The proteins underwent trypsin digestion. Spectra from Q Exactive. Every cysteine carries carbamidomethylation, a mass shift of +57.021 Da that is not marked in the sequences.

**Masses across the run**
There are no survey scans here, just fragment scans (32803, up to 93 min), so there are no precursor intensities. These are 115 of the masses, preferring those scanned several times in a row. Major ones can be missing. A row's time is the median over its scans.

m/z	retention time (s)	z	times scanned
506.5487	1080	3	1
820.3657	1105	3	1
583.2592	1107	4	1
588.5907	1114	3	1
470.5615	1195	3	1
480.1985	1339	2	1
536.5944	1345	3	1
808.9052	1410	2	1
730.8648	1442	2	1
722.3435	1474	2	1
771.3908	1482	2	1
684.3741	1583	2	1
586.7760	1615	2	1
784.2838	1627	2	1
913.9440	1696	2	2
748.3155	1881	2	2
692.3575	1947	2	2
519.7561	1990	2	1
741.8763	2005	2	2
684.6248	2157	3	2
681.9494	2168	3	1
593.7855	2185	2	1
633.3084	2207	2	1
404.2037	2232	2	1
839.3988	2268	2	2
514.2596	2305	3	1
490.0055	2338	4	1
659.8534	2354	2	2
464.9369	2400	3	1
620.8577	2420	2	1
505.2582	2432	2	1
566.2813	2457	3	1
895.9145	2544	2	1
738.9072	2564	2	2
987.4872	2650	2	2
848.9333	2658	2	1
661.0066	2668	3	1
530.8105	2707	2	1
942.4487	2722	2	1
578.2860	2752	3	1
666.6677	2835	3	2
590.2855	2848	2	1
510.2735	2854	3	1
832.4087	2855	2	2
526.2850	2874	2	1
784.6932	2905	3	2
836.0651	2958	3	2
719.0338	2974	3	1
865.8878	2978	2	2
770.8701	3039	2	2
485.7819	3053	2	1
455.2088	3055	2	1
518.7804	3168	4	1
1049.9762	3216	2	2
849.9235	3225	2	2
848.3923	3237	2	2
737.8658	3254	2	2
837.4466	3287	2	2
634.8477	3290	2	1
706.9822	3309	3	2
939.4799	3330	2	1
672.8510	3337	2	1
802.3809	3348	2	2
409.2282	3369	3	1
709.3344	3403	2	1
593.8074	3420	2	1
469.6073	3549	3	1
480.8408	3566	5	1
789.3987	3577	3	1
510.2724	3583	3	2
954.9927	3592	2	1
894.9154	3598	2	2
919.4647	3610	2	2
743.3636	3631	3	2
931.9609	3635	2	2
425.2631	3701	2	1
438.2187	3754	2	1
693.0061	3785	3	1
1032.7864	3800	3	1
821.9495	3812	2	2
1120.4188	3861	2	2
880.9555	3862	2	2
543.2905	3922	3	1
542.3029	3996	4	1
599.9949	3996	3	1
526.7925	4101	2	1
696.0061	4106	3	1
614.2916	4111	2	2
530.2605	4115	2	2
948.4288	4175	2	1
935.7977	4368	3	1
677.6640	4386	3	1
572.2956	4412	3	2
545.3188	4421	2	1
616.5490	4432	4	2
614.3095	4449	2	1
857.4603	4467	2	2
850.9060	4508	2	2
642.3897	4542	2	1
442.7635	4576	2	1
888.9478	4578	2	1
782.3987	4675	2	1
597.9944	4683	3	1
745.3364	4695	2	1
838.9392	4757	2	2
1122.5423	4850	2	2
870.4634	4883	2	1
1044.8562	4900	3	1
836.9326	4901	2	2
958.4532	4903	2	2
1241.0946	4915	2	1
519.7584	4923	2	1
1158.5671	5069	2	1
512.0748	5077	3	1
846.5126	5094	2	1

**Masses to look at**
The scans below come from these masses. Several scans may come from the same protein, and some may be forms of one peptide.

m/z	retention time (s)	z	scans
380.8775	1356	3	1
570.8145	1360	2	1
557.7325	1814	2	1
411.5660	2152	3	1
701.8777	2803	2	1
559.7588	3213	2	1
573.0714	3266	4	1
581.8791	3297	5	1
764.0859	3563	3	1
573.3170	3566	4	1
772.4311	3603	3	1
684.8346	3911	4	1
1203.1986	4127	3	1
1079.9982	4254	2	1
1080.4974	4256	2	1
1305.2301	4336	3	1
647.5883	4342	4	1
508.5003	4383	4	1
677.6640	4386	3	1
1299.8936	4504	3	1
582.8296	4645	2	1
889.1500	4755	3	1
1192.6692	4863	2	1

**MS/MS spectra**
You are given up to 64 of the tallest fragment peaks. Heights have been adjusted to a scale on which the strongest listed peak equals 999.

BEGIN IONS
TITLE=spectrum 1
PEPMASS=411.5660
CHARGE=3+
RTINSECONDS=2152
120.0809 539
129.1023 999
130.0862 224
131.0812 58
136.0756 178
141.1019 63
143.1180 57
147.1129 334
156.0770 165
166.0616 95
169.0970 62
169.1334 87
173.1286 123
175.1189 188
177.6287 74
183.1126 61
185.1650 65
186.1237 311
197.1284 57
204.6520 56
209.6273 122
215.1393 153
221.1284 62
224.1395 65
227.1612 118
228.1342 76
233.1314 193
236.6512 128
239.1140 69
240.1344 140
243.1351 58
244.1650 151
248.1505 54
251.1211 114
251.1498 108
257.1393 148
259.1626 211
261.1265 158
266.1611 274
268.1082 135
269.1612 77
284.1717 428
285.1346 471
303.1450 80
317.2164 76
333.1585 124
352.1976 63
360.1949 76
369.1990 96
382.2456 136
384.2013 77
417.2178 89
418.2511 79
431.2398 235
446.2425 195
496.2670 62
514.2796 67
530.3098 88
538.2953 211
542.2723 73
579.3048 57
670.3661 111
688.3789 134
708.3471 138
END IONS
Assigned peaks: {"y1 +K": 147.1129, "y2 +H": 284.1717, "y3 +F": 431.2398, "y4 +V": 530.3098, "y6 +GT": 688.3789, "b2 +GK": 186.1237, "b3 +M[Oxidation]": 333.1585, "b4 +L": 446.2425, "b7(2+) +VGT": 352.1976, "y1-18": 129.1023, "y1-17": 130.0862, "y2-18": 266.1611, "y6-18": 670.3661, "b2-17": 169.0970, "b3-64": 269.1612, "b4-64": 382.2456, "a4": 418.2511, "internal-M[Oxidation]LV": 360.1949, "internal-VFH": 384.2013, "internal-M[Oxidation]LVG": 417.2178, "Imm-F": 120.0809}
Best match: GKM[Oxidation]LVGTVFHK (99%)

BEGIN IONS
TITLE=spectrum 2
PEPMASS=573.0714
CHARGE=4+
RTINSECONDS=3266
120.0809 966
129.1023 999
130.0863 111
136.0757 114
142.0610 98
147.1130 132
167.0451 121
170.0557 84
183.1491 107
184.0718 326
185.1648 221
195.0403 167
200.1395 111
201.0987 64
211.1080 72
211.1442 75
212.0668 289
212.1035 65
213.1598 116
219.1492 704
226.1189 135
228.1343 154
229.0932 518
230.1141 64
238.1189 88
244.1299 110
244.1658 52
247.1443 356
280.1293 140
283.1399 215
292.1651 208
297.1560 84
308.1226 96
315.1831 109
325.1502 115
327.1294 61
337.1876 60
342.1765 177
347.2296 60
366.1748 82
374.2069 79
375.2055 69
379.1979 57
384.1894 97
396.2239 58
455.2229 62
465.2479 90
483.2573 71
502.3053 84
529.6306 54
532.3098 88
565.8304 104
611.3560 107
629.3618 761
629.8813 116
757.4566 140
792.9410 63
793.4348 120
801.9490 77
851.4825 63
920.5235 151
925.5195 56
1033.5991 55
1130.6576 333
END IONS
Assigned peaks: {"y1 +K": 147.1130, "y3 +TV": 347.2296, "y5 +GQ": 532.3098, "y6 +P": 629.3618, "y6(2+)": 315.1831, "y7 +K": 757.4566, "y8 +Y": 920.5235, "y9 +I": 1033.5991, "y10 +P": 1130.6576, "y10(2+)": 565.8304, "y11(2+) +K": 629.8813, "y14(2+) +QTD": 801.9490, "y15(2+) +V": 851.4825, "b2 +NN": 229.0932, "b3 +L": 342.1765, "y1-18": 129.1023, "y1-17": 130.0863, "y6-18": 611.3560, "y14-18(2+)": 792.9410, "y14-17(2+)": 793.4348, "b2-17": 212.0668, "b3-17": 325.1502, "a2": 201.0987, "internal-PI-28": 183.1491, "internal-LV-28": 185.1648, "internal-NL-28": 200.1395, "internal-PI": 211.1442, "internal-QT-18": 212.1035, "internal-LV": 213.1598, "internal-VF-28": 219.1492, "internal-NL": 228.1343, "internal-QT": 230.1141, "internal-DK": 244.1299, "internal-VF": 247.1443, "internal-PGQ": 283.1399, "internal-YK": 292.1651, "internal-PIY": 374.2069, "internal-FVQ": 375.2055, "internal-PGQT": 384.1894, "internal-PGQTV": 483.2573, "internal-KPIY": 502.3053, "Imm-F": 120.0809, "Imm-Y": 136.0757}
Best match: NNLVFVQTDKPIYKPGQTVK (99%)

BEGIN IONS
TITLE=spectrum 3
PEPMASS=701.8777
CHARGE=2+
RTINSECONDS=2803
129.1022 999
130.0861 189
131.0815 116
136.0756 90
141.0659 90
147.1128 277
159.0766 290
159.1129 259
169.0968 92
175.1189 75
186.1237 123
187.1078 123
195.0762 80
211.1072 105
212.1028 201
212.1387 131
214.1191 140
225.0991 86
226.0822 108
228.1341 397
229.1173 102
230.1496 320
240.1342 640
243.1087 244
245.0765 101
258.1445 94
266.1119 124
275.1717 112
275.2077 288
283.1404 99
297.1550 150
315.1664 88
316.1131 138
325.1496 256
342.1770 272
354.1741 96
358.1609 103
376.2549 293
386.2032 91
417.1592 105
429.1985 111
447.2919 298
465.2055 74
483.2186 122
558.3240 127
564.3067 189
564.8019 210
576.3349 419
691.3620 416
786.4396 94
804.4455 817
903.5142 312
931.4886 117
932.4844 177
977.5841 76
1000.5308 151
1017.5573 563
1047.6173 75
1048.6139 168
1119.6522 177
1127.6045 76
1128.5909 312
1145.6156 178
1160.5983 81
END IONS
Assigned peaks: {"y1 +K": 147.1128, "y2 +K": 275.2077, "y3 +T": 376.2549, "y4 +A": 447.2919, "y5 +E": 576.3349, "y6 +D": 691.3620, "y7 +L": 804.4455, "y8 +V": 903.5142, "y9 +N": 1017.5573, "y10 +Q": 1145.6156, "b2 +AS": 159.0766, "b3 +V": 258.1445, "b4 +Q": 386.2032, "y1-18": 129.1022, "y1-17": 130.0861, "y5-18": 558.3240, "y7-18": 786.4396, "y9-17": 1000.5308, "y10-18": 1127.6045, "y10-17": 1128.5909, "y10-18(2+)": 564.3067, "y10-17(2+)": 564.8019, "b2-18": 141.0659, "b3-18": 240.1342, "b5-17": 483.2186, "a2": 131.0815, "a3": 230.1496, "internal-SV-28": 159.1129, "internal-SV-18": 169.0968, "internal-NV-28": 186.1237, "internal-SV": 187.1078, "internal-NV": 214.1191, "internal-VQ": 228.1341, "internal-LD": 229.1173, "internal-QN": 243.1087, "internal-DE": 245.0765, "internal-SVQ-18": 297.1550, "internal-SVQ": 315.1664, "internal-DEA": 316.1131, "internal-VQN": 342.1770, "internal-LDE": 358.1609, "internal-DEAT": 417.1592, "internal-LDEA": 429.1985}
Best match: ASVQNVLDEATKK (99%)

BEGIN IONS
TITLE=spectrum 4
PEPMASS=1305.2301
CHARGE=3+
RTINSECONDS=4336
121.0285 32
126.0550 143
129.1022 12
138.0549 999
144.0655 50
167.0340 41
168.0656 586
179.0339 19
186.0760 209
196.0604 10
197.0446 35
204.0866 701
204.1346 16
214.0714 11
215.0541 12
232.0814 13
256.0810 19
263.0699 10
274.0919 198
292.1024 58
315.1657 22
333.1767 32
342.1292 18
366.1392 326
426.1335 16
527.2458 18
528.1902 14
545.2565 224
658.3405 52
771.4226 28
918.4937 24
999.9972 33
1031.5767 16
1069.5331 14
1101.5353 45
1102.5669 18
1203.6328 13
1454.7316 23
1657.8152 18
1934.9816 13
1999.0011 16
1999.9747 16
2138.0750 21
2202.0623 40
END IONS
Assigned peaks: {"y2 +GK": 204.1346, "y3 +E": 333.1767, "y5 +PD": 545.2565, "y6 +L": 658.3405, "y7 +L": 771.4226, "y8 +F": 918.4937, "y9 +L": 1031.5767, "b2 +M[Oxidation]D": 263.0699, "b3 +Y": 426.1335, "b13": 1454.7316, "y1-18": 129.1022, "y3-18": 315.1657, "y5-18": 527.2458, "ox HexNAc fragment": 138.0549, "ox HexNAc fragment": 144.0655, "ox HexNAc-2H2O": 168.0656, "ox HexNAc-H2O": 186.0760, "ox HexNAc": 204.0866, "ox NeuAc-H2O": 274.0919, "ox NeuAc": 292.1024, "ox HexHexNAc": 366.1392, "ox Hex2HexNAc": 528.1902, "Y0(2+)": 999.9972, "Y1(2+)": 1101.5353, "Y0": 1999.0011, "Y1": 2202.0623, "internal-PDE": 342.1292}
Best match: M[Oxidation]DYKGN[Glycan:HexNAc4Hex5NeuAc1]ATALFLLPDEGK at M+1 (90%)

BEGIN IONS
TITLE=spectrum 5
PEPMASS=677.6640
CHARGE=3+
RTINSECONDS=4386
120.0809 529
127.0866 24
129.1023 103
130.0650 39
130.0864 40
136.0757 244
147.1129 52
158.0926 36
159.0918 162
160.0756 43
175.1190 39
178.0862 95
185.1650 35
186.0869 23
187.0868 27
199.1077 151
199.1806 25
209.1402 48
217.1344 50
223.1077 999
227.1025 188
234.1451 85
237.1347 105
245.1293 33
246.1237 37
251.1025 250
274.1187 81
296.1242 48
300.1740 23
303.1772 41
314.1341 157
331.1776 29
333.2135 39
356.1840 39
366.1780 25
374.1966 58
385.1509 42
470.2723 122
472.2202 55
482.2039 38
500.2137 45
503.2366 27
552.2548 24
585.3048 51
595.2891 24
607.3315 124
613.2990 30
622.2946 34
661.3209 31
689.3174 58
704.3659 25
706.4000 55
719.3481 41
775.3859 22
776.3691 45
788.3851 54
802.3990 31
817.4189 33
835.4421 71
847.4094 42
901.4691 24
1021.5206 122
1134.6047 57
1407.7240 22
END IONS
Assigned peaks: {"y1 +K": 147.1129, "y2 +S": 234.1451, "y3 +V": 333.2135, "y4 +H": 470.2723, "y5 +H": 607.3315, "y6 +V": 706.4000, "y7 +E": 835.4421, "y8 +W": 1021.5206, "y9 +L": 1134.6047, "y11 +SW": 1407.7240, "y11(2+)": 704.3659, "b2 +SY": 251.1025, "y1-18": 129.1023, "y1-17": 130.0864, "a2": 223.1077, "internal-PE-28": 199.1077, "internal-VH-28": 209.1402, "internal-FP-28": 217.1344, "internal-PE": 227.1025, "internal-VH": 237.1347, "internal-FP": 245.1293, "internal-SW-28": 246.1237, "internal-SW": 274.1187, "internal-PES-18": 296.1242, "internal-PES": 314.1341, "internal-EVH": 366.1780, "internal-VHH": 374.1966, "internal-PESW": 500.2137, "internal-EVHH": 503.2366, "internal-WEVH": 552.2548, "internal-PESWL": 613.2990, "Imm-F": 120.0809, "Imm-Y": 136.0757, "Imm-W": 159.0918}
Best match: SYFPESWLWEVHHVSK (99%)

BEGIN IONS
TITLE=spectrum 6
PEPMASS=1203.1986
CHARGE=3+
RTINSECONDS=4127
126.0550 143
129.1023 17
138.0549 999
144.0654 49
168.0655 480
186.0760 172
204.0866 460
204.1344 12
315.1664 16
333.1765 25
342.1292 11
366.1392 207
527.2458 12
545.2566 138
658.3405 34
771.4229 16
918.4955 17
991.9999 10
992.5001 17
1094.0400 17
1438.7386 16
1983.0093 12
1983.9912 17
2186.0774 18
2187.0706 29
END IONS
Assigned peaks: {"y2 +GK": 204.1344, "y3 +E": 333.1765, "y5 +PD": 545.2566, "y6 +L": 658.3405, "y7 +L": 771.4229, "y8 +F": 918.4955, "b13": 1438.7386, "y1-18": 129.1023, "y3-18": 315.1664, "y5-18": 527.2458, "ox HexNAc fragment": 138.0549, "ox HexNAc fragment": 144.0654, "ox HexNAc-2H2O": 168.0655, "ox HexNAc-H2O": 186.0760, "ox HexNAc": 204.0866, "ox HexHexNAc": 366.1392, "Y0(2+)": 991.9999, "Y1": 2186.0774, "internal-PDE": 342.1292, "Y0(2+) isotope": 992.5001, "Y1 isotope": 2187.0706}
Best match: MDYKGN[Glycan:HexNAc4Hex5]ATALFLLPDEGK at M+2 (90%)

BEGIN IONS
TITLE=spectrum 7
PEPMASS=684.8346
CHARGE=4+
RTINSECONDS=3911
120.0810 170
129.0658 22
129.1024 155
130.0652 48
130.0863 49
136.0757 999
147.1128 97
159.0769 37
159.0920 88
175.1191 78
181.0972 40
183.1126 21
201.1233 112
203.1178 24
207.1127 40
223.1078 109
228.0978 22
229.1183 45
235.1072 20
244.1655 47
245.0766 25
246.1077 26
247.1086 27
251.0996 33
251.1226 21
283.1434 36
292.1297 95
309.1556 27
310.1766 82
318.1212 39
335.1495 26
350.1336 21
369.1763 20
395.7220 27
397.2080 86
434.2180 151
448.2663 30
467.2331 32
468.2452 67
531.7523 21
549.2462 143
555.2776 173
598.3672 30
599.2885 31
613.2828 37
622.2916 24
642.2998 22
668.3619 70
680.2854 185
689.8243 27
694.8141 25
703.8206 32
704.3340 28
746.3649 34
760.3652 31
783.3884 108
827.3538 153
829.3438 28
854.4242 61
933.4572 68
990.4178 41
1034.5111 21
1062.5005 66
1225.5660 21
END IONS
Assigned peaks: {"y1 +K": 147.1128, "y2 +Y": 310.1766, "y3 +S": 397.2080, "y4 +A": 468.2452, "y5 +S": 555.2776, "y6 +L": 668.3619, "y7 +D": 783.3884, "y8 +A": 854.4242, "b2 +GA": 129.0658, "b3 +Y": 292.1297, "b11(2+)": 622.2916, "b12(2+) +Y": 703.8206, "b13(2+) +I": 760.3652, "y1-18": 129.1024, "y1-17": 130.0863, "b11-18": 1225.5660, "b11-18(2+)": 613.2828, "b12-18(2+)": 694.8141, "internal-SA": 159.0769, "internal-IS-18": 183.1126, "internal-IS": 201.1233, "internal-AY-28": 207.1127, "internal-SAS-18": 228.0978, "internal-DL": 229.1183, "internal-AY": 235.1072, "internal-DE": 245.0766, "internal-SAS": 246.1077, "internal-YAD": 350.1336, "Imm-Y": 136.0757}
Best match: GAYQNDEIKHSYIISYADLSASYK (99%)
Further peaks fit a co-eluting peptide: YKRPSWDEYFMDVCR [z=3] - y1 175.1191, y2 335.1495, y3 434.2180, b3 448.2663, y4 549.2462, y5 680.2854, y6 827.3538, b7 933.4572, y7 990.4178, b8 1062.5005

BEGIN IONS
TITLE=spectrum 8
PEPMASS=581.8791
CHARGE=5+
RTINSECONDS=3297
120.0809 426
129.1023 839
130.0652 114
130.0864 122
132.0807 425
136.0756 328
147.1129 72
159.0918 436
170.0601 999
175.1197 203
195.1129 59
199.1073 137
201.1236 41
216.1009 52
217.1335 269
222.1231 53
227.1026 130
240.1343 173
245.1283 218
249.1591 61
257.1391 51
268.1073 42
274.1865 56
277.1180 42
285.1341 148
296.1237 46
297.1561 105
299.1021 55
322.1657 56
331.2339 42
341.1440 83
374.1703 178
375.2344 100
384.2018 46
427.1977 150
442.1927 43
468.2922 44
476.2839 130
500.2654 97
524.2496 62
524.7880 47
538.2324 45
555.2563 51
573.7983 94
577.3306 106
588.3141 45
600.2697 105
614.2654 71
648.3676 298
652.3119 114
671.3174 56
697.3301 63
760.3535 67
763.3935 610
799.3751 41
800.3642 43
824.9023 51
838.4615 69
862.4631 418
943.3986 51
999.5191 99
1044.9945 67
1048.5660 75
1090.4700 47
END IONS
Assigned peaks: {"y1 +R": 175.1197, "y2 +V": 274.1865, "y3 +T": 375.2344, "y4 +T": 476.2839, "y5 +T": 577.3306, "y6 +A": 648.3676, "y7 +D": 763.3935, "y8 +V": 862.4631, "y9 +H": 999.5191, "y9(2+)": 500.2654, "y10(2+) +F": 573.7983, "y13(2+) +EED": 760.3535, "y18(2+)": 1044.9945, "b3-17": 427.1977, "b4-17": 524.2496, "b5-17": 671.3174, "b6-18": 799.3751, "b6-17": 800.3642, "internal-PEN": 341.1440, "internal-PFE": 374.1703, "internal-FHV": 384.2018, "internal-PENT": 442.1927, "internal-PFEPE": 600.2697, "Imm-F": 120.0809, "Imm-W": 159.0918}
Best match: WEKPFEPENTKEEDFHVDATTTVR (99%)

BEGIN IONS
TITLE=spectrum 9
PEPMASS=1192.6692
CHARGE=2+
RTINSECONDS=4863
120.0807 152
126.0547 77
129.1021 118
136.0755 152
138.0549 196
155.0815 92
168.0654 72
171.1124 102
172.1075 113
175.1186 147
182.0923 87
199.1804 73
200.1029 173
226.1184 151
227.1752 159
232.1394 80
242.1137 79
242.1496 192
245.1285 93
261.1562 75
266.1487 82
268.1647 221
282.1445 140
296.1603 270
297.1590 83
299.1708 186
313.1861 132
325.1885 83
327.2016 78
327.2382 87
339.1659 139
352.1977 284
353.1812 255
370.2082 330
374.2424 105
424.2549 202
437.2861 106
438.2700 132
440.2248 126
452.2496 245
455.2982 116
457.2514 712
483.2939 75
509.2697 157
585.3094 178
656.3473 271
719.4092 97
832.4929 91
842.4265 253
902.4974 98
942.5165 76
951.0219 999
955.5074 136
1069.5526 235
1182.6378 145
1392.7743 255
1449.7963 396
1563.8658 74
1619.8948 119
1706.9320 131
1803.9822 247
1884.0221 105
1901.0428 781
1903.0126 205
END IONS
Assigned peaks: {"y1 +R": 175.1186, "y2 +G": 232.1394, "y4 +PQ": 457.2514, "y5 +Q": 585.3094, "y6 +A": 656.3473, "y7 +W": 842.4265, "y8 +L": 955.5074, "y9 +N": 1069.5526, "y10 +L": 1182.6378, "y12 +PL": 1392.7743, "y13 +G": 1449.7963, "y15 +GL": 1619.8948, "y16 +S": 1706.9320, "y17 +P": 1803.9822, "y17(2+)": 902.4974, "y18 +P": 1901.0428, "y18(2+)": 951.0219, "b2 +QA": 200.1029, "b3 +L": 313.1861, "b4 +G": 370.2082, "b5 +L": 483.2939, "y4-17": 440.2248, "y18-17": 1884.0221, "y18-17(2+)": 942.5165, "b2-18": 182.0923, "b3-17": 296.1603, "b4-18": 352.1977, "b4-17": 353.1812, "a2": 172.1075, "a5": 455.2982, "internal-GP": 155.0815, "internal-LG": 171.1124, "internal-LL-28": 199.1804, "internal-QP": 226.1184, "internal-LL": 227.1752, "internal-PSG": 242.1137, "internal-ALG": 242.1496, "internal-GLP": 268.1647, "internal-PPS": 282.1445, "internal-GLGP": 325.1885, "internal-PPSG": 339.1659, "internal-PLLN": 438.2700, "internal-PPSGL": 452.2496, "internal-PPSGLG": 509.2697}
Best match: QALGLPPSGLGPLLNLWAQPQGR at M+1 (99%)

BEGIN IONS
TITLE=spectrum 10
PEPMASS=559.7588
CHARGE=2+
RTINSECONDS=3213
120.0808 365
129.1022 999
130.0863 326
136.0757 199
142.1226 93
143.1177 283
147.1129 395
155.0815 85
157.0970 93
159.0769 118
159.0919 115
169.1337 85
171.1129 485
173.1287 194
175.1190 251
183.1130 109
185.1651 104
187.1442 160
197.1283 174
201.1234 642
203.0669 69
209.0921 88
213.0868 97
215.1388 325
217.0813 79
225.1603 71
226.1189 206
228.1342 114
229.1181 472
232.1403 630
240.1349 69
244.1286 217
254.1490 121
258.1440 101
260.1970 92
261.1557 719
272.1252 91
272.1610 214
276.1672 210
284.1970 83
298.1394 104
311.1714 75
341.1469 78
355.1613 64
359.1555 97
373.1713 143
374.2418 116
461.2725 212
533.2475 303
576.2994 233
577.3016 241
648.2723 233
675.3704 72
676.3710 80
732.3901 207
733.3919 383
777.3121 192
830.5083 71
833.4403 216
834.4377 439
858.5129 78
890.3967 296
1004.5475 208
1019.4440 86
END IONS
Assigned peaks: {"y1 +R": 175.1190, "y2 +G": 232.1403, "y4 +WD": 533.2475, "y5 +D": 648.2723, "y6 +E": 777.3121, "y7 +L": 890.3967, "y8 +E": 1019.4440, "b2 +VE": 229.1181, "a2": 201.1234, "Imm-W": 159.0919}
Best match: VELEDWDGR (99%)

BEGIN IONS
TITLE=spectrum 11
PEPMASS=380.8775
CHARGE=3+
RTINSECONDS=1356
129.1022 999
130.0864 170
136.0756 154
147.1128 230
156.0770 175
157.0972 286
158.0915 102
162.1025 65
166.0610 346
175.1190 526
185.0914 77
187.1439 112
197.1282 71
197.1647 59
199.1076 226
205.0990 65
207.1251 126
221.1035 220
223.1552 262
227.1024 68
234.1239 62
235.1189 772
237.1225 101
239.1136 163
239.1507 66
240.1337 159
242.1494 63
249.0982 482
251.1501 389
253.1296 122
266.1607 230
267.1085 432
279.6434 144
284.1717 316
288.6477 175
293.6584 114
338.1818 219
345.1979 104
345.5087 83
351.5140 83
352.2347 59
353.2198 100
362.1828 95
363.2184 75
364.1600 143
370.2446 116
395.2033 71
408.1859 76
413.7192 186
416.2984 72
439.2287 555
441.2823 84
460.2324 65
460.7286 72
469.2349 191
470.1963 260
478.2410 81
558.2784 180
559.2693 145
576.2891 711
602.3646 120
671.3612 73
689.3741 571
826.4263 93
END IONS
Assigned peaks: {"y1 +K": 147.1128, "y2 +H": 284.1717, "y9(3+)": 338.1818, "b3 +KQL": 370.2446, "b4 +A": 441.2823, "y1-18": 129.1022, "y1-17": 130.0864, "y2-18": 266.1607, "b2-18": 239.1507, "b2-17": 240.1337, "b3-18": 352.2347, "b3-17": 353.2198}
Best match: KQLASTMPHK (75%); else another sequence or form (25%)

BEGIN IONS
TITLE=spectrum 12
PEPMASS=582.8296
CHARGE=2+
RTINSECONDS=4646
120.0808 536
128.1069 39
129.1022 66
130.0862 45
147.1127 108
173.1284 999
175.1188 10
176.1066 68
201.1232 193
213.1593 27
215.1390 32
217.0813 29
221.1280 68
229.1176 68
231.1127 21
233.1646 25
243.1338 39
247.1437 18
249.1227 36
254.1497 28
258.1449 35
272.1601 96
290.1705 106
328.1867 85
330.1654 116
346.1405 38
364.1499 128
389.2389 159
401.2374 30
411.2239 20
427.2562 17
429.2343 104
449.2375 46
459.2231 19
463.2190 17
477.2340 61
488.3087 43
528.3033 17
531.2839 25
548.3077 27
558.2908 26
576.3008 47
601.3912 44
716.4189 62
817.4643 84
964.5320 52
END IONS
Assigned peaks: {"y1 +K": 147.1127, "y2 +E[Methyl]": 290.1705, "y3 +V": 389.2389, "y4 +V": 488.3087, "y5 +L": 601.3912, "y6 +D": 716.4189, "y7 +T": 817.4643, "y8 +F": 964.5320, "b2 +SL": 201.1232, "b4 +FT": 449.2375, "y1-18": 129.1022, "y1-17": 130.0862, "y2-18": 272.1601, "a2": 173.1284, "internal-LV": 213.1593, "internal-VE[Methyl]-28": 215.1390, "internal-TD": 217.0813, "internal-FT-28": 221.1280, "internal-DL": 229.1176, "internal-FT-18": 231.1127, "internal-VE[Methyl]": 243.1338, "internal-FT": 249.1227, "internal-DLV": 328.1867, "internal-TDL": 330.1654, "internal-FTD-18": 346.1405, "internal-FTD": 364.1499, "internal-DLVV": 427.2562, "internal-TDLV": 429.2343, "internal-LFTD": 477.2340, "Imm-F": 120.0808}
Best match: SLFTDLVVE[Methyl]K (90%)

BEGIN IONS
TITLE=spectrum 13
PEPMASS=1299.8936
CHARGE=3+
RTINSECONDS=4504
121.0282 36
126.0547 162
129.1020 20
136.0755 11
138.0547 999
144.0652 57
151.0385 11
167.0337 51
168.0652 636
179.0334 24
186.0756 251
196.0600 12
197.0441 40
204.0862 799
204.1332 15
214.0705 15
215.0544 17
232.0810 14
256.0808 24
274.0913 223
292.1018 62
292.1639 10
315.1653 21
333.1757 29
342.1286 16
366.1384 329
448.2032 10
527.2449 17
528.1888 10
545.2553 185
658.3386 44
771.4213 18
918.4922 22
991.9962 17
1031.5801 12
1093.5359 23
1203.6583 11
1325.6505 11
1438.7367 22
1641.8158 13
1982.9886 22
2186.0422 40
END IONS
Assigned peaks: {"y2 +GK": 204.1332, "y3 +E": 333.1757, "y4 +D": 448.2032, "y5 +P": 545.2553, "y6 +L": 658.3386, "y7 +L": 771.4213, "y8 +F": 918.4922, "y9 +L": 1031.5801, "y11 +TA": 1203.6583, "b12": 1325.6505, "b13 +L": 1438.7367, "y1-18": 129.1020, "y3-18": 315.1653, "y5-18": 527.2449, "ox HexNAc fragment": 138.0547, "ox HexNAc fragment": 144.0652, "ox HexNAc-2H2O": 168.0652, "ox HexNAc-H2O": 186.0756, "ox HexNAc": 204.0862, "ox NeuAc-H2O": 274.0913, "ox NeuAc": 292.1018, "ox HexHexNAc": 366.1384, "ox Hex2HexNAc": 528.1888, "Y0(2+)": 991.9962, "Y1(2+)": 1093.5359, "Y0": 1982.9886, "internal-YK": 292.1639, "internal-PDE": 342.1286, "Imm-Y": 136.0755}
Best match: MDYKGN[Glycan:HexNAc4Hex5NeuAc1]ATALFLLPDEGK at M+1 (90%)

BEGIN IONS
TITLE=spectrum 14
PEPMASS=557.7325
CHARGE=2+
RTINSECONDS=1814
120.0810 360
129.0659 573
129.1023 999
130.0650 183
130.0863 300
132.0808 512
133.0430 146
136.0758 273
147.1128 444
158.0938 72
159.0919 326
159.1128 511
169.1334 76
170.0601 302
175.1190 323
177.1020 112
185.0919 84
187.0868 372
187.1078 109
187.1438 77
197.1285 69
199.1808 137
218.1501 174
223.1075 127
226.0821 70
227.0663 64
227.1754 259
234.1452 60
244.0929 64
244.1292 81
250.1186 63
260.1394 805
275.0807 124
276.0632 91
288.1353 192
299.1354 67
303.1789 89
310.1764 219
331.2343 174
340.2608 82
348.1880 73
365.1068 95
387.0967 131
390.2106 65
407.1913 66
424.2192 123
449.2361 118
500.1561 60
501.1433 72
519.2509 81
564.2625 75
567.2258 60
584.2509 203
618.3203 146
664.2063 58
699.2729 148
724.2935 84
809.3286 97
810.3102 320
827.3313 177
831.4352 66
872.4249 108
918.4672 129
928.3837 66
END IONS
Assigned peaks: {"y1 +K": 147.1128, "y2 +Y": 310.1764, "y3 +N": 424.2192, "y4 +C": 584.2509, "y5 +D": 699.2729, "y6 +Q": 827.3313, "b2 +TW": 288.1353, "y1-18": 129.1023, "y1-17": 130.0863, "y3-17": 407.1913, "y4-17": 567.2258, "y6-18": 809.3286, "y6-17": 810.3102, "a2": 260.1394, "Imm-C(cam)": 133.0430, "Imm-Y": 136.0758, "Imm-W": 159.0919}
Best match: TWQDCNYK (95%)
Further peaks fit a co-eluting peptide: SVGFCDTNSK [z=2] - b2 187.1078, y2 234.1452, b3 244.1292, y3 348.1880, y4 449.2361, y5 564.2625, y6 724.2935, y8 928.3837

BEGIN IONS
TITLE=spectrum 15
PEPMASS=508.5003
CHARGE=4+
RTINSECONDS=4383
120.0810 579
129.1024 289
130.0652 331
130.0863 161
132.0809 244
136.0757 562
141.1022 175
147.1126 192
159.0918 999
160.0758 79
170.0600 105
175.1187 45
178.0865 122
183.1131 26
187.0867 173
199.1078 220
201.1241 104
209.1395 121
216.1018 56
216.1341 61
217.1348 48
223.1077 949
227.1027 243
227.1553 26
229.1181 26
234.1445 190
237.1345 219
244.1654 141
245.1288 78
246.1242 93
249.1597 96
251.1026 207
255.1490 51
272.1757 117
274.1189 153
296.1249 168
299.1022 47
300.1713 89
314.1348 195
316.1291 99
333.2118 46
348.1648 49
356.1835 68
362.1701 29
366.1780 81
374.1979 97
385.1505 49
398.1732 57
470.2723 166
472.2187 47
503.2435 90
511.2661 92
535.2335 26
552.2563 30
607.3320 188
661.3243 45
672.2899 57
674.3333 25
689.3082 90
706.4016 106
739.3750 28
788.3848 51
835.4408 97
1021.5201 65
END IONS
Same neutral mass as scan 5, at another charge and at about the same time. Shared peaks include that scan's y1, y2, y3, y4, y5, y6, y7 and y8.
Assigned peaks: {"y1 +K": 147.1126, "y2 +S": 234.1445, "y3 +V": 333.2118, "y4 +H": 470.2723, "y5 +H": 607.3320, "y6 +V": 706.4016, "y7 +E": 835.4408, "y8 +W": 1021.5201, "y8(2+)": 511.2661, "b2 +SY": 251.1026, "b3 +F": 398.1732, "y1-18": 129.1024, "y1-17": 130.0863, "y2-18": 216.1341, "a2": 223.1077, "internal-PE-28": 199.1078, "internal-EV-28": 201.1241, "internal-VH-28": 209.1395, "internal-FP-28": 217.1348, "internal-PE": 227.1027, "internal-EV": 229.1181, "internal-VH": 237.1345, "internal-FP": 245.1288, "internal-SW-28": 246.1242, "internal-WL-28": 272.1757, "internal-SW": 274.1189, "internal-PES-18": 296.1249, "internal-WL": 300.1713, "internal-PES": 314.1348, "internal-WE": 316.1291, "internal-EVH-18": 348.1648, "internal-EVH": 366.1780, "internal-WEVH": 552.2563, "Imm-F": 120.0810, "Imm-Y": 136.0757, "Imm-W": 159.0918}
Best match: SYFPESWLWEVHHVSK (99%)

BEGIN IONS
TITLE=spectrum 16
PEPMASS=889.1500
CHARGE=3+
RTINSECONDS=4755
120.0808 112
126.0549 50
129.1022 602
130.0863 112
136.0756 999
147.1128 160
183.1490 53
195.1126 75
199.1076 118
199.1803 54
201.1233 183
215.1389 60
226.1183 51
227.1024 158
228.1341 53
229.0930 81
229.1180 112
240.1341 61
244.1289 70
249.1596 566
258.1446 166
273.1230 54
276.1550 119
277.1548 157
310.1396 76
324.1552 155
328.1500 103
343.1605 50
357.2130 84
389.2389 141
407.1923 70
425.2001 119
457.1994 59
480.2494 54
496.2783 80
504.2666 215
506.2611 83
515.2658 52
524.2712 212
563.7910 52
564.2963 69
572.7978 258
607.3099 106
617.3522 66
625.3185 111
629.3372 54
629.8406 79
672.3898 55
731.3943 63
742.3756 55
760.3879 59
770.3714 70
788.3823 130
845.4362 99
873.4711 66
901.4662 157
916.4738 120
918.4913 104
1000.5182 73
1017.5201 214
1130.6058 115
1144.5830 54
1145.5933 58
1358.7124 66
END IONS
Assigned peaks: {"y1 +K": 147.1128, "y2 +E": 276.1550, "y3 +I": 389.2389, "y4 +D": 504.2666, "y5 +I": 617.3522, "y6 +N": 731.3943, "y7 +N": 845.4362, "y8 +A": 916.4738, "y9 +T": 1017.5201, "y10 +L": 1130.6058, "y12 +DI": 1358.7124, "b2 +YL": 277.1548, "b8": 901.4662, "y1-18": 129.1022, "y1-17": 130.0863, "y2-18": 258.1446, "y15-17(2+)": 873.4711, "a2": 249.1596, "internal-PP": 195.1126, "internal-PE-28": 199.1076, "internal-TV": 201.1233, "internal-LT": 215.1389, "internal-PE": 227.1024, "internal-NI": 228.1341, "internal-NN": 229.0930, "internal-DI": 229.1180, "internal-KD": 244.1289, "internal-PET-18": 310.1396, "internal-PPE": 324.1552, "internal-PET": 328.1500, "internal-NID": 343.1605, "internal-LKD": 357.2130, "internal-PPET": 425.2001, "internal-PPETV": 524.2712, "internal-PPETVT": 625.3185, "Imm-Y": 136.0756}
Best match: YLPPETVTYLKDILTANNIDIEK at M+2 (99%)

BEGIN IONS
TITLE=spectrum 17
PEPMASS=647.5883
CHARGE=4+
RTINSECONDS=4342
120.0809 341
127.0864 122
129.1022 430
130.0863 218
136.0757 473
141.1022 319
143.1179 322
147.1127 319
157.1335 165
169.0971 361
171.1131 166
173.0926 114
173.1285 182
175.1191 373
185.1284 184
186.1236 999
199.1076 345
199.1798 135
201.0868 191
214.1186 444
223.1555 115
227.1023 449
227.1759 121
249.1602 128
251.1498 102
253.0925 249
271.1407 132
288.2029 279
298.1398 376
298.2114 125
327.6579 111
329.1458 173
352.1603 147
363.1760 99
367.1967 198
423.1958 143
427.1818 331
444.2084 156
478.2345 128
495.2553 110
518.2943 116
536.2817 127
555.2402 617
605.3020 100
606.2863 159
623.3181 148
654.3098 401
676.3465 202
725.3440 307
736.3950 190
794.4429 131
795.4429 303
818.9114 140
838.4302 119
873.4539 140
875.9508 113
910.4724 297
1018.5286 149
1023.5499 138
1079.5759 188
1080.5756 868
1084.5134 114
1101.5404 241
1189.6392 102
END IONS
Assigned peaks: {"y1 +K": 147.1127, "y3 +GY": 367.1967, "y4 +Q": 495.2553, "y5 +Q": 623.3181, "y6 +L": 736.3950, "y7 +H": 873.4539, "y9 +NN": 1101.5404, "y11(2+) +HI": 676.3465, "y14(2+) +AVD": 818.9114, "b2 +PE": 227.1023, "b3 +A": 298.1398, "b4 +E": 427.1818, "b5 +Q": 555.2402, "b6 +V": 654.3098, "b7 +A": 725.3440, "b8 +L": 838.4302, "y1-18": 129.1022, "y1-17": 130.0863, "y5-17": 606.2863, "y9-17": 1084.5134, "a2": 199.1076, "internal-ALL": 298.2114, "internal-AEQ": 329.1458, "internal-VDH": 352.1603, "internal-AVDH": 423.1958, "Imm-Y": 136.0757}
Best match: PEAEQVALLAVDHINNHLQQGYK (99%)

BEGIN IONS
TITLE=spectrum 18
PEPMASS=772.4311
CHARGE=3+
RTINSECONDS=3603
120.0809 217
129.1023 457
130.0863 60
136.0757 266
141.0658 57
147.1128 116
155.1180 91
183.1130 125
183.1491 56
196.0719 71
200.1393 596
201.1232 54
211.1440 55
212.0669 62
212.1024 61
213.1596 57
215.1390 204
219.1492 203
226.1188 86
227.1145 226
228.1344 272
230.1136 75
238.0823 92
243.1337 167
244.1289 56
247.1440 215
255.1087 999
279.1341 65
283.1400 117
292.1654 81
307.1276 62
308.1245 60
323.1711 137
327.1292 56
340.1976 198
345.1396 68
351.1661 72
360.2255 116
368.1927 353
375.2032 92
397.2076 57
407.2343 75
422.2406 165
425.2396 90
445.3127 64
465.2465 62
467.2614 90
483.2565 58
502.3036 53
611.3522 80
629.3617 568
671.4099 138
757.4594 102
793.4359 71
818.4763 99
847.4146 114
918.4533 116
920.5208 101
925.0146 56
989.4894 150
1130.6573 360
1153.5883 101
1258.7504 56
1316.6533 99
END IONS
Against scan 2, this peptide measures about 26.01 Da heavier. The peaks in common include that scan's y1, y6, y7, y8 and y10. Shifted by that mass: that scan's b2 to 255.1087, b3 to 368.1927.
Assigned peaks: {"y1 +K": 147.1128, "y6": 629.3617, "y7 +K": 757.4594, "y8 +Y": 920.5208, "y10 +PI": 1130.6573, "y11 +K": 1258.7504, "y16(2+)": 925.0146, "b1 +[Delta:H(2)C(2)]-N": 141.0658, "b2 +N": 255.1087, "b3 +L": 368.1927, "b4 +V": 467.2614, "y1-18": 129.1023, "y1-17": 130.0863, "y6-18": 611.3522, "y14-17(2+)": 793.4359, "b2-17": 238.0823, "b3-17": 351.1661, "a2": 227.1145, "a3": 340.1976, "internal-TV-18": 183.1130, "internal-PI-28": 183.1491, "internal-NL-28": 200.1393, "internal-TV": 201.1232, "internal-PI": 211.1440, "internal-QT-18": 212.1024, "internal-LV": 213.1596, "internal-VF-28": 219.1492, "internal-NL": 228.1344, "internal-QT": 230.1136, "internal-DK": 244.1289, "internal-VF": 247.1440, "internal-PGQ": 283.1400, "internal-YK": 292.1654, "internal-QTD-18": 327.1292, "internal-QTD": 345.1396, "internal-LVF": 360.2255, "internal-FVQ": 375.2032, "internal-PGQTV": 483.2565, "internal-KPIY": 502.3036, "Imm-F": 120.0809, "Imm-Y": 136.0757}
Best match: [Delta:H(2)C(2)]-NNLVFVQTDKPIYKPGQTVK (85%); else another sequence or form (15%)

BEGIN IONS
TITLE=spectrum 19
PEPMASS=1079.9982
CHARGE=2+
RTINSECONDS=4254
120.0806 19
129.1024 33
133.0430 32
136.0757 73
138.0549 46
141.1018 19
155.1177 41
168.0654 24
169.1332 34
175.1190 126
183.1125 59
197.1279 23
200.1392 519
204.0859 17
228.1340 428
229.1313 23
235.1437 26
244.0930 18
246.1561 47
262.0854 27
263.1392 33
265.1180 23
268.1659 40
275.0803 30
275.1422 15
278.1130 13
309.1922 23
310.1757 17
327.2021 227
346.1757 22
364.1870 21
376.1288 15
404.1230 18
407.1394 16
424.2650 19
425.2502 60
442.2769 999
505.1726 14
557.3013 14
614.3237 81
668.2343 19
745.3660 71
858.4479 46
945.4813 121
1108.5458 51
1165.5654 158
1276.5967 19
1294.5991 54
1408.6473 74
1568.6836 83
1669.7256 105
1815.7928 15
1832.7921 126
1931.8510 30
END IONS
Assigned peaks: {"y1 +R": 175.1190, "y2 +A": 246.1561, "y4 +PV": 442.2769, "y5 +D": 557.3013, "y6 +G": 614.3237, "y7 +M": 745.3660, "y8 +L": 858.4479, "y9 +S": 945.4813, "y10 +Y": 1108.5458, "y11 +G": 1165.5654, "y12 +E": 1294.5991, "y13 +N": 1408.6473, "y14 +C": 1568.6836, "y15 +T": 1669.7256, "y16 +Y": 1832.7921, "y17 +V": 1931.8510, "b2 +NI": 228.1340, "b3 +V": 327.2021, "y2-17": 229.1313, "y4-18": 424.2650, "y4-17": 425.2502, "y12-18": 1276.5967, "b3-18": 309.1922, "b3-17": 310.1757, "a2": 200.1392, "internal-PV-28": 169.1332, "internal-PV": 197.1279, "internal-VY-28": 235.1437, "internal-NE": 244.0930, "internal-TC": 262.0854, "internal-VY": 263.1392, "internal-YT": 265.1180, "internal-PVA": 268.1659, "internal-CN": 275.0803, "internal-VYT-18": 346.1757, "internal-VYT": 364.1870, "internal-TCN": 376.1288, "internal-CNE": 404.1230, "internal-TCNE": 505.1726, "Imm-C(cam)": 133.0430, "Imm-Y": 136.0757}
Best match: NIVYTCNEGYSLMGDPVAR (99%)

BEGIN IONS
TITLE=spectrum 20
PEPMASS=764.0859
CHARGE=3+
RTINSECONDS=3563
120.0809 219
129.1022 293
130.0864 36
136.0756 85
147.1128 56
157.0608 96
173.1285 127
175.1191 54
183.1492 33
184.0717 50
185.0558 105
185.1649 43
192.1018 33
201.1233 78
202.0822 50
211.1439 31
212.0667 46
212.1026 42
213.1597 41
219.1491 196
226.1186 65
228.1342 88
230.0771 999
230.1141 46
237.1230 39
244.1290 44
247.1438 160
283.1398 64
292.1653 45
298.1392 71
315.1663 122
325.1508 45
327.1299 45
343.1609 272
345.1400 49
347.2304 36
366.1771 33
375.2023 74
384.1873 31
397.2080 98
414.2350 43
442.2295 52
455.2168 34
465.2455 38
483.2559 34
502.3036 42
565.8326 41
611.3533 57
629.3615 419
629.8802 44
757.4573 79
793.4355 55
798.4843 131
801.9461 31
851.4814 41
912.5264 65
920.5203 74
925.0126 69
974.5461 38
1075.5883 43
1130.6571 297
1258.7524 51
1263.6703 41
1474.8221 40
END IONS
Compared with scan 2, the neutral mass is about 0.98 Da heavier. Recurring here: that scan's y6, y7, y8, y10, y10(2+), y11(2+), y14(2+) and y15(2+). Shifted by that mass: that scan's b2 to 230.0771, b3 to 343.1609.
Assigned peaks: {"y1 +K": 147.1128, "y3 +TV": 347.2304, "y6 +PGQ": 629.3615, "y7 +K": 757.4573, "y8 +Y": 920.5203, "y10 +PI": 1130.6571, "y10(2+)": 565.8326, "y11 +K": 1258.7524, "y11(2+)": 629.8802, "y13 +TD": 1474.8221, "y14(2+) +Q": 801.9461, "y15(2+) +V": 851.4814, "y16(2+) +F": 925.0126, "y17(2+) +V": 974.5461, "b2 +NN[Deamidated]": 230.0771, "b3 +L": 343.1609, "b4 +V": 442.2295, "y1-18": 129.1022, "y1-17": 130.0864, "y6-18": 611.3533, "y14-17(2+)": 793.4355, "b2-18": 212.0667, "b3-18": 325.1508, "a2": 202.0822, "a3": 315.1663, "a4": 414.2350, "internal-TV-28": 173.1285, "internal-PI-28": 183.1492, "internal-LV-28": 185.1649, "internal-TV": 201.1233, "internal-PI": 211.1439, "internal-QT-18": 212.1026, "internal-LV": 213.1597, "internal-VF-28": 219.1491, "internal-VQ": 228.1342, "internal-QT": 230.1141, "internal-DK": 244.1290, "internal-VF": 247.1438, "internal-PGQ": 283.1398, "internal-YK": 292.1653, "internal-QTD-18": 327.1299, "internal-QTD": 345.1400, "internal-FVQ": 375.2023, "internal-PGQT": 384.1873, "internal-PGQTV": 483.2559, "internal-KPIY": 502.3036, "Imm-F": 120.0809, "Imm-Y": 136.0756}
Best match: NN[Deamidated]LVFVQTDKPIYKPGQTVK (60%); else N[Deamidated]NLVFVQTDKPIYKPGQTVK (35%)
Too few site-determining ions to place the modification firmly.

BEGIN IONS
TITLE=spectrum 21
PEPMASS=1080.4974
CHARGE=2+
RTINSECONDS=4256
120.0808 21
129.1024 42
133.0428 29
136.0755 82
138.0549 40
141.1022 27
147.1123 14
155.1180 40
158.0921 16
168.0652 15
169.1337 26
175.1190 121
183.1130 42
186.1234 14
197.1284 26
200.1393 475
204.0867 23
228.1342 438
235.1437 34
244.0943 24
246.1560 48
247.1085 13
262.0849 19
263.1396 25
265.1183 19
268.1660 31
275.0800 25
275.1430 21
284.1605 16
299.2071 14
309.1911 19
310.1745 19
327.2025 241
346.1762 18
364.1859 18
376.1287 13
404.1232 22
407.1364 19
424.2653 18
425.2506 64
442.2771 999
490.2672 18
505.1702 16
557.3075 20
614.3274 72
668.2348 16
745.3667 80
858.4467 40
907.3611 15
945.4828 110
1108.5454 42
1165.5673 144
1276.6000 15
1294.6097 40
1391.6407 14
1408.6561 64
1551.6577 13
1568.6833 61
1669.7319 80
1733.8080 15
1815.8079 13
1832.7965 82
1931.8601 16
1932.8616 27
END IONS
Assigned peaks: {"y1 +R": 175.1190, "y2 +A": 246.1560, "y4 +PV": 442.2771, "y5 +D": 557.3075, "y6 +G": 614.3274, "y7 +M": 745.3667, "y8 +L": 858.4467, "y9 +S": 945.4828, "y10 +Y": 1108.5454, "y11 +G": 1165.5673, "y12 +E": 1294.6097, "y13 +N": 1408.6561, "y14 +C": 1568.6833, "y15 +T": 1669.7319, "y16 +Y": 1832.7965, "y17 +V": 1931.8601, "b2 +NI": 228.1342, "b3 +V": 327.2025, "b4 +Y": 490.2672, "y1-17": 158.0921, "y4-18": 424.2653, "y4-17": 425.2506, "y12-18": 1276.6000, "y14-17": 1551.6577, "b3-18": 309.1911, "b3-17": 310.1745, "a2": 200.1393, "a3": 299.2071, "internal-PV-28": 169.1337, "internal-PV": 197.1284, "internal-VY-28": 235.1437, "internal-NE": 244.0943, "internal-YT-18": 247.1085, "internal-TC": 262.0849, "internal-VY": 263.1396, "internal-YT": 265.1183, "internal-PVA": 268.1660, "internal-CN": 275.0800, "internal-VYT-18": 346.1762, "internal-VYT": 364.1859, "internal-TCN": 376.1287, "internal-CNE": 404.1232, "internal-TCNE": 505.1702, "Imm-C(cam)": 133.0428, "Imm-Y": 136.0755, "y17 isotope": 1932.8616}
Best match: NIVYTCNEGYSLMGDPVAR at M+1 (99%)

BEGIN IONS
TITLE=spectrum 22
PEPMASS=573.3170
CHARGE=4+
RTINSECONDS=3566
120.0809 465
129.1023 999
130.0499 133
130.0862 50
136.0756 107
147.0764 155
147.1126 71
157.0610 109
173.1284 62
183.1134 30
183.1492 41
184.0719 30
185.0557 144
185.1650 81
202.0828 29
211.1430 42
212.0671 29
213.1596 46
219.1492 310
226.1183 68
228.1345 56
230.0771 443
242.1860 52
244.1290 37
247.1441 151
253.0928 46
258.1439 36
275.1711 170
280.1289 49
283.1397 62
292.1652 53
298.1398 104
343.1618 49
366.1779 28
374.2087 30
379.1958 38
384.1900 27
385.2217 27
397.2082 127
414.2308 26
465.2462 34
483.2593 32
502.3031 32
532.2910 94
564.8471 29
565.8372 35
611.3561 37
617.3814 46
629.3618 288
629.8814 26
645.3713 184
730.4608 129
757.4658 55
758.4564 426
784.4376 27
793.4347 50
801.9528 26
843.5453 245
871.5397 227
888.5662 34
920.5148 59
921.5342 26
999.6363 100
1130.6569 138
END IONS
Against scan 2, this peptide measures about 0.98 Da heavier. Shared peaks include that scan's y1, y6, y7, y8, y10, y10(2+), y11(2+) and y14(2+). Shifted by that mass: scan 2's b2 to 230.0771, b3 to 343.1618.
Assigned peaks: {"y1 +K": 147.1126, "y6": 629.3618, "y7 +K": 757.4658, "y8 +Y": 920.5148, "y10 +PI": 1130.6569, "y10(2+)": 565.8372, "y11(2+) +K": 629.8814, "y14(2+) +QTD": 801.9528, "b2 +NN[Deamidated]": 230.0771, "b3 +L": 343.1618, "y1-18": 129.1023, "y1-17": 130.0862, "y5-17(2+)": 258.1439, "y6-18": 611.3561, "y14-17(2+)": 793.4347, "b2-18": 212.0671, "a2": 202.0828, "internal-PGQ": 283.1397, "internal-PIY": 374.2087, "internal-PGQT": 384.1900, "internal-PGQTV": 483.2593, "internal-KPIY": 502.3031, "Imm-F": 120.0809, "Imm-Y": 136.0756}
Best match: NN[Deamidated]LVFVQTDKPIYKPGQTVK (50%); else N[Deamidated]NLVFVQTDKPIYKPGQTVK (40%)
Too few site-determining ions to place the modification firmly.

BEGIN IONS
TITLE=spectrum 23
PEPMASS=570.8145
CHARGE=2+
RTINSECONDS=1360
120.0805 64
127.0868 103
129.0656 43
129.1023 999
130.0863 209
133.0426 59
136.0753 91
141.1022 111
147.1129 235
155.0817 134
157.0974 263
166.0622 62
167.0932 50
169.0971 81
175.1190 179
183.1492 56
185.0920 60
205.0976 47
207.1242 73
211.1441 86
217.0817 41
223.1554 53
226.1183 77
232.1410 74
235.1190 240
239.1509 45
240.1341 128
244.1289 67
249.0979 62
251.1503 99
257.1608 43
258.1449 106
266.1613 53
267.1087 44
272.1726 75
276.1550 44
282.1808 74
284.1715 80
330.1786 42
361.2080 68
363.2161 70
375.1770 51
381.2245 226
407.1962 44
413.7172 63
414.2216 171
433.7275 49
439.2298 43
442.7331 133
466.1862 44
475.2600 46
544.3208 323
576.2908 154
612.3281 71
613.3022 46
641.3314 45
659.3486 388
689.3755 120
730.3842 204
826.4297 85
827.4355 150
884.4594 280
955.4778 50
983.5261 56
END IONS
Assigned peaks: {"y1 +K": 147.1129, "y2 +H": 284.1715, "y3 +P": 381.2245, "y8": 884.4594, "y8(2+)": 442.7331, "b2 +KQ": 257.1608, "y1-18": 129.1023, "y1-17": 130.0863, "y2-18": 266.1613, "y3-18": 363.2161, "y8-18(2+)": 433.7275, "b2-18": 239.1509, "b2-17": 240.1341, "b6-17": 612.3281}
Best match: KQLASTMPHK (99%)

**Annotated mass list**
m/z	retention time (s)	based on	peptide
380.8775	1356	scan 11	KQLASTMPHK (uncertain)
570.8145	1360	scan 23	KQLASTMPHK
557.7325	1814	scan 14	TWQDCNYK
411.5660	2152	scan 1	GKM[Oxidation]LVGTVFHK
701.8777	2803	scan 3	ASVQNVLDEATKK
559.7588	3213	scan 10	VELEDWDGR
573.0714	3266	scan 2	NNLVFVQTDKPIYKPGQTVK
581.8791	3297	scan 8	WEKPFEPENTKEEDFHVDATTTVR
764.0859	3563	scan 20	NN[Deamidated]LVFVQTDKPIYKPGQTVK (site uncertain)
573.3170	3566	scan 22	NN[Deamidated]LVFVQTDKPIYKPGQTVK (site uncertain)
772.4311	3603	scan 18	[Delta:H(2)C(2)]-NNLVFVQTDKPIYKPGQTVK
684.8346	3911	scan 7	GAYQNDEIKHSYIISYADLSASYK
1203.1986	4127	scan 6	MDYKGN[Glycan:HexNAc4Hex5]ATALFLLPDEGK at M+2
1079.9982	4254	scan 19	NIVYTCNEGYSLMGDPVAR
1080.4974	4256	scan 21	NIVYTCNEGYSLMGDPVAR at M+1
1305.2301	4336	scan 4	M[Oxidation]DYKGN[Glycan:HexNAc4Hex5NeuAc1]ATALFLLPDEGK at M+1
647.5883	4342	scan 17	PEAEQVALLAVDHINNHLQQGYK
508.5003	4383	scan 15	SYFPESWLWEVHHVSK
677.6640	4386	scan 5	SYFPESWLWEVHHVSK
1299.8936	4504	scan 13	MDYKGN[Glycan:HexNAc4Hex5NeuAc1]ATALFLLPDEGK at M+1
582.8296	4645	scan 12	SLFTDLVVE[Methyl]K
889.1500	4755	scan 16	YLPPETVTYLKDILTANNIDIEK at M+2
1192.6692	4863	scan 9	QALGLPPSGLGPLLNLWAQPQGR at M+1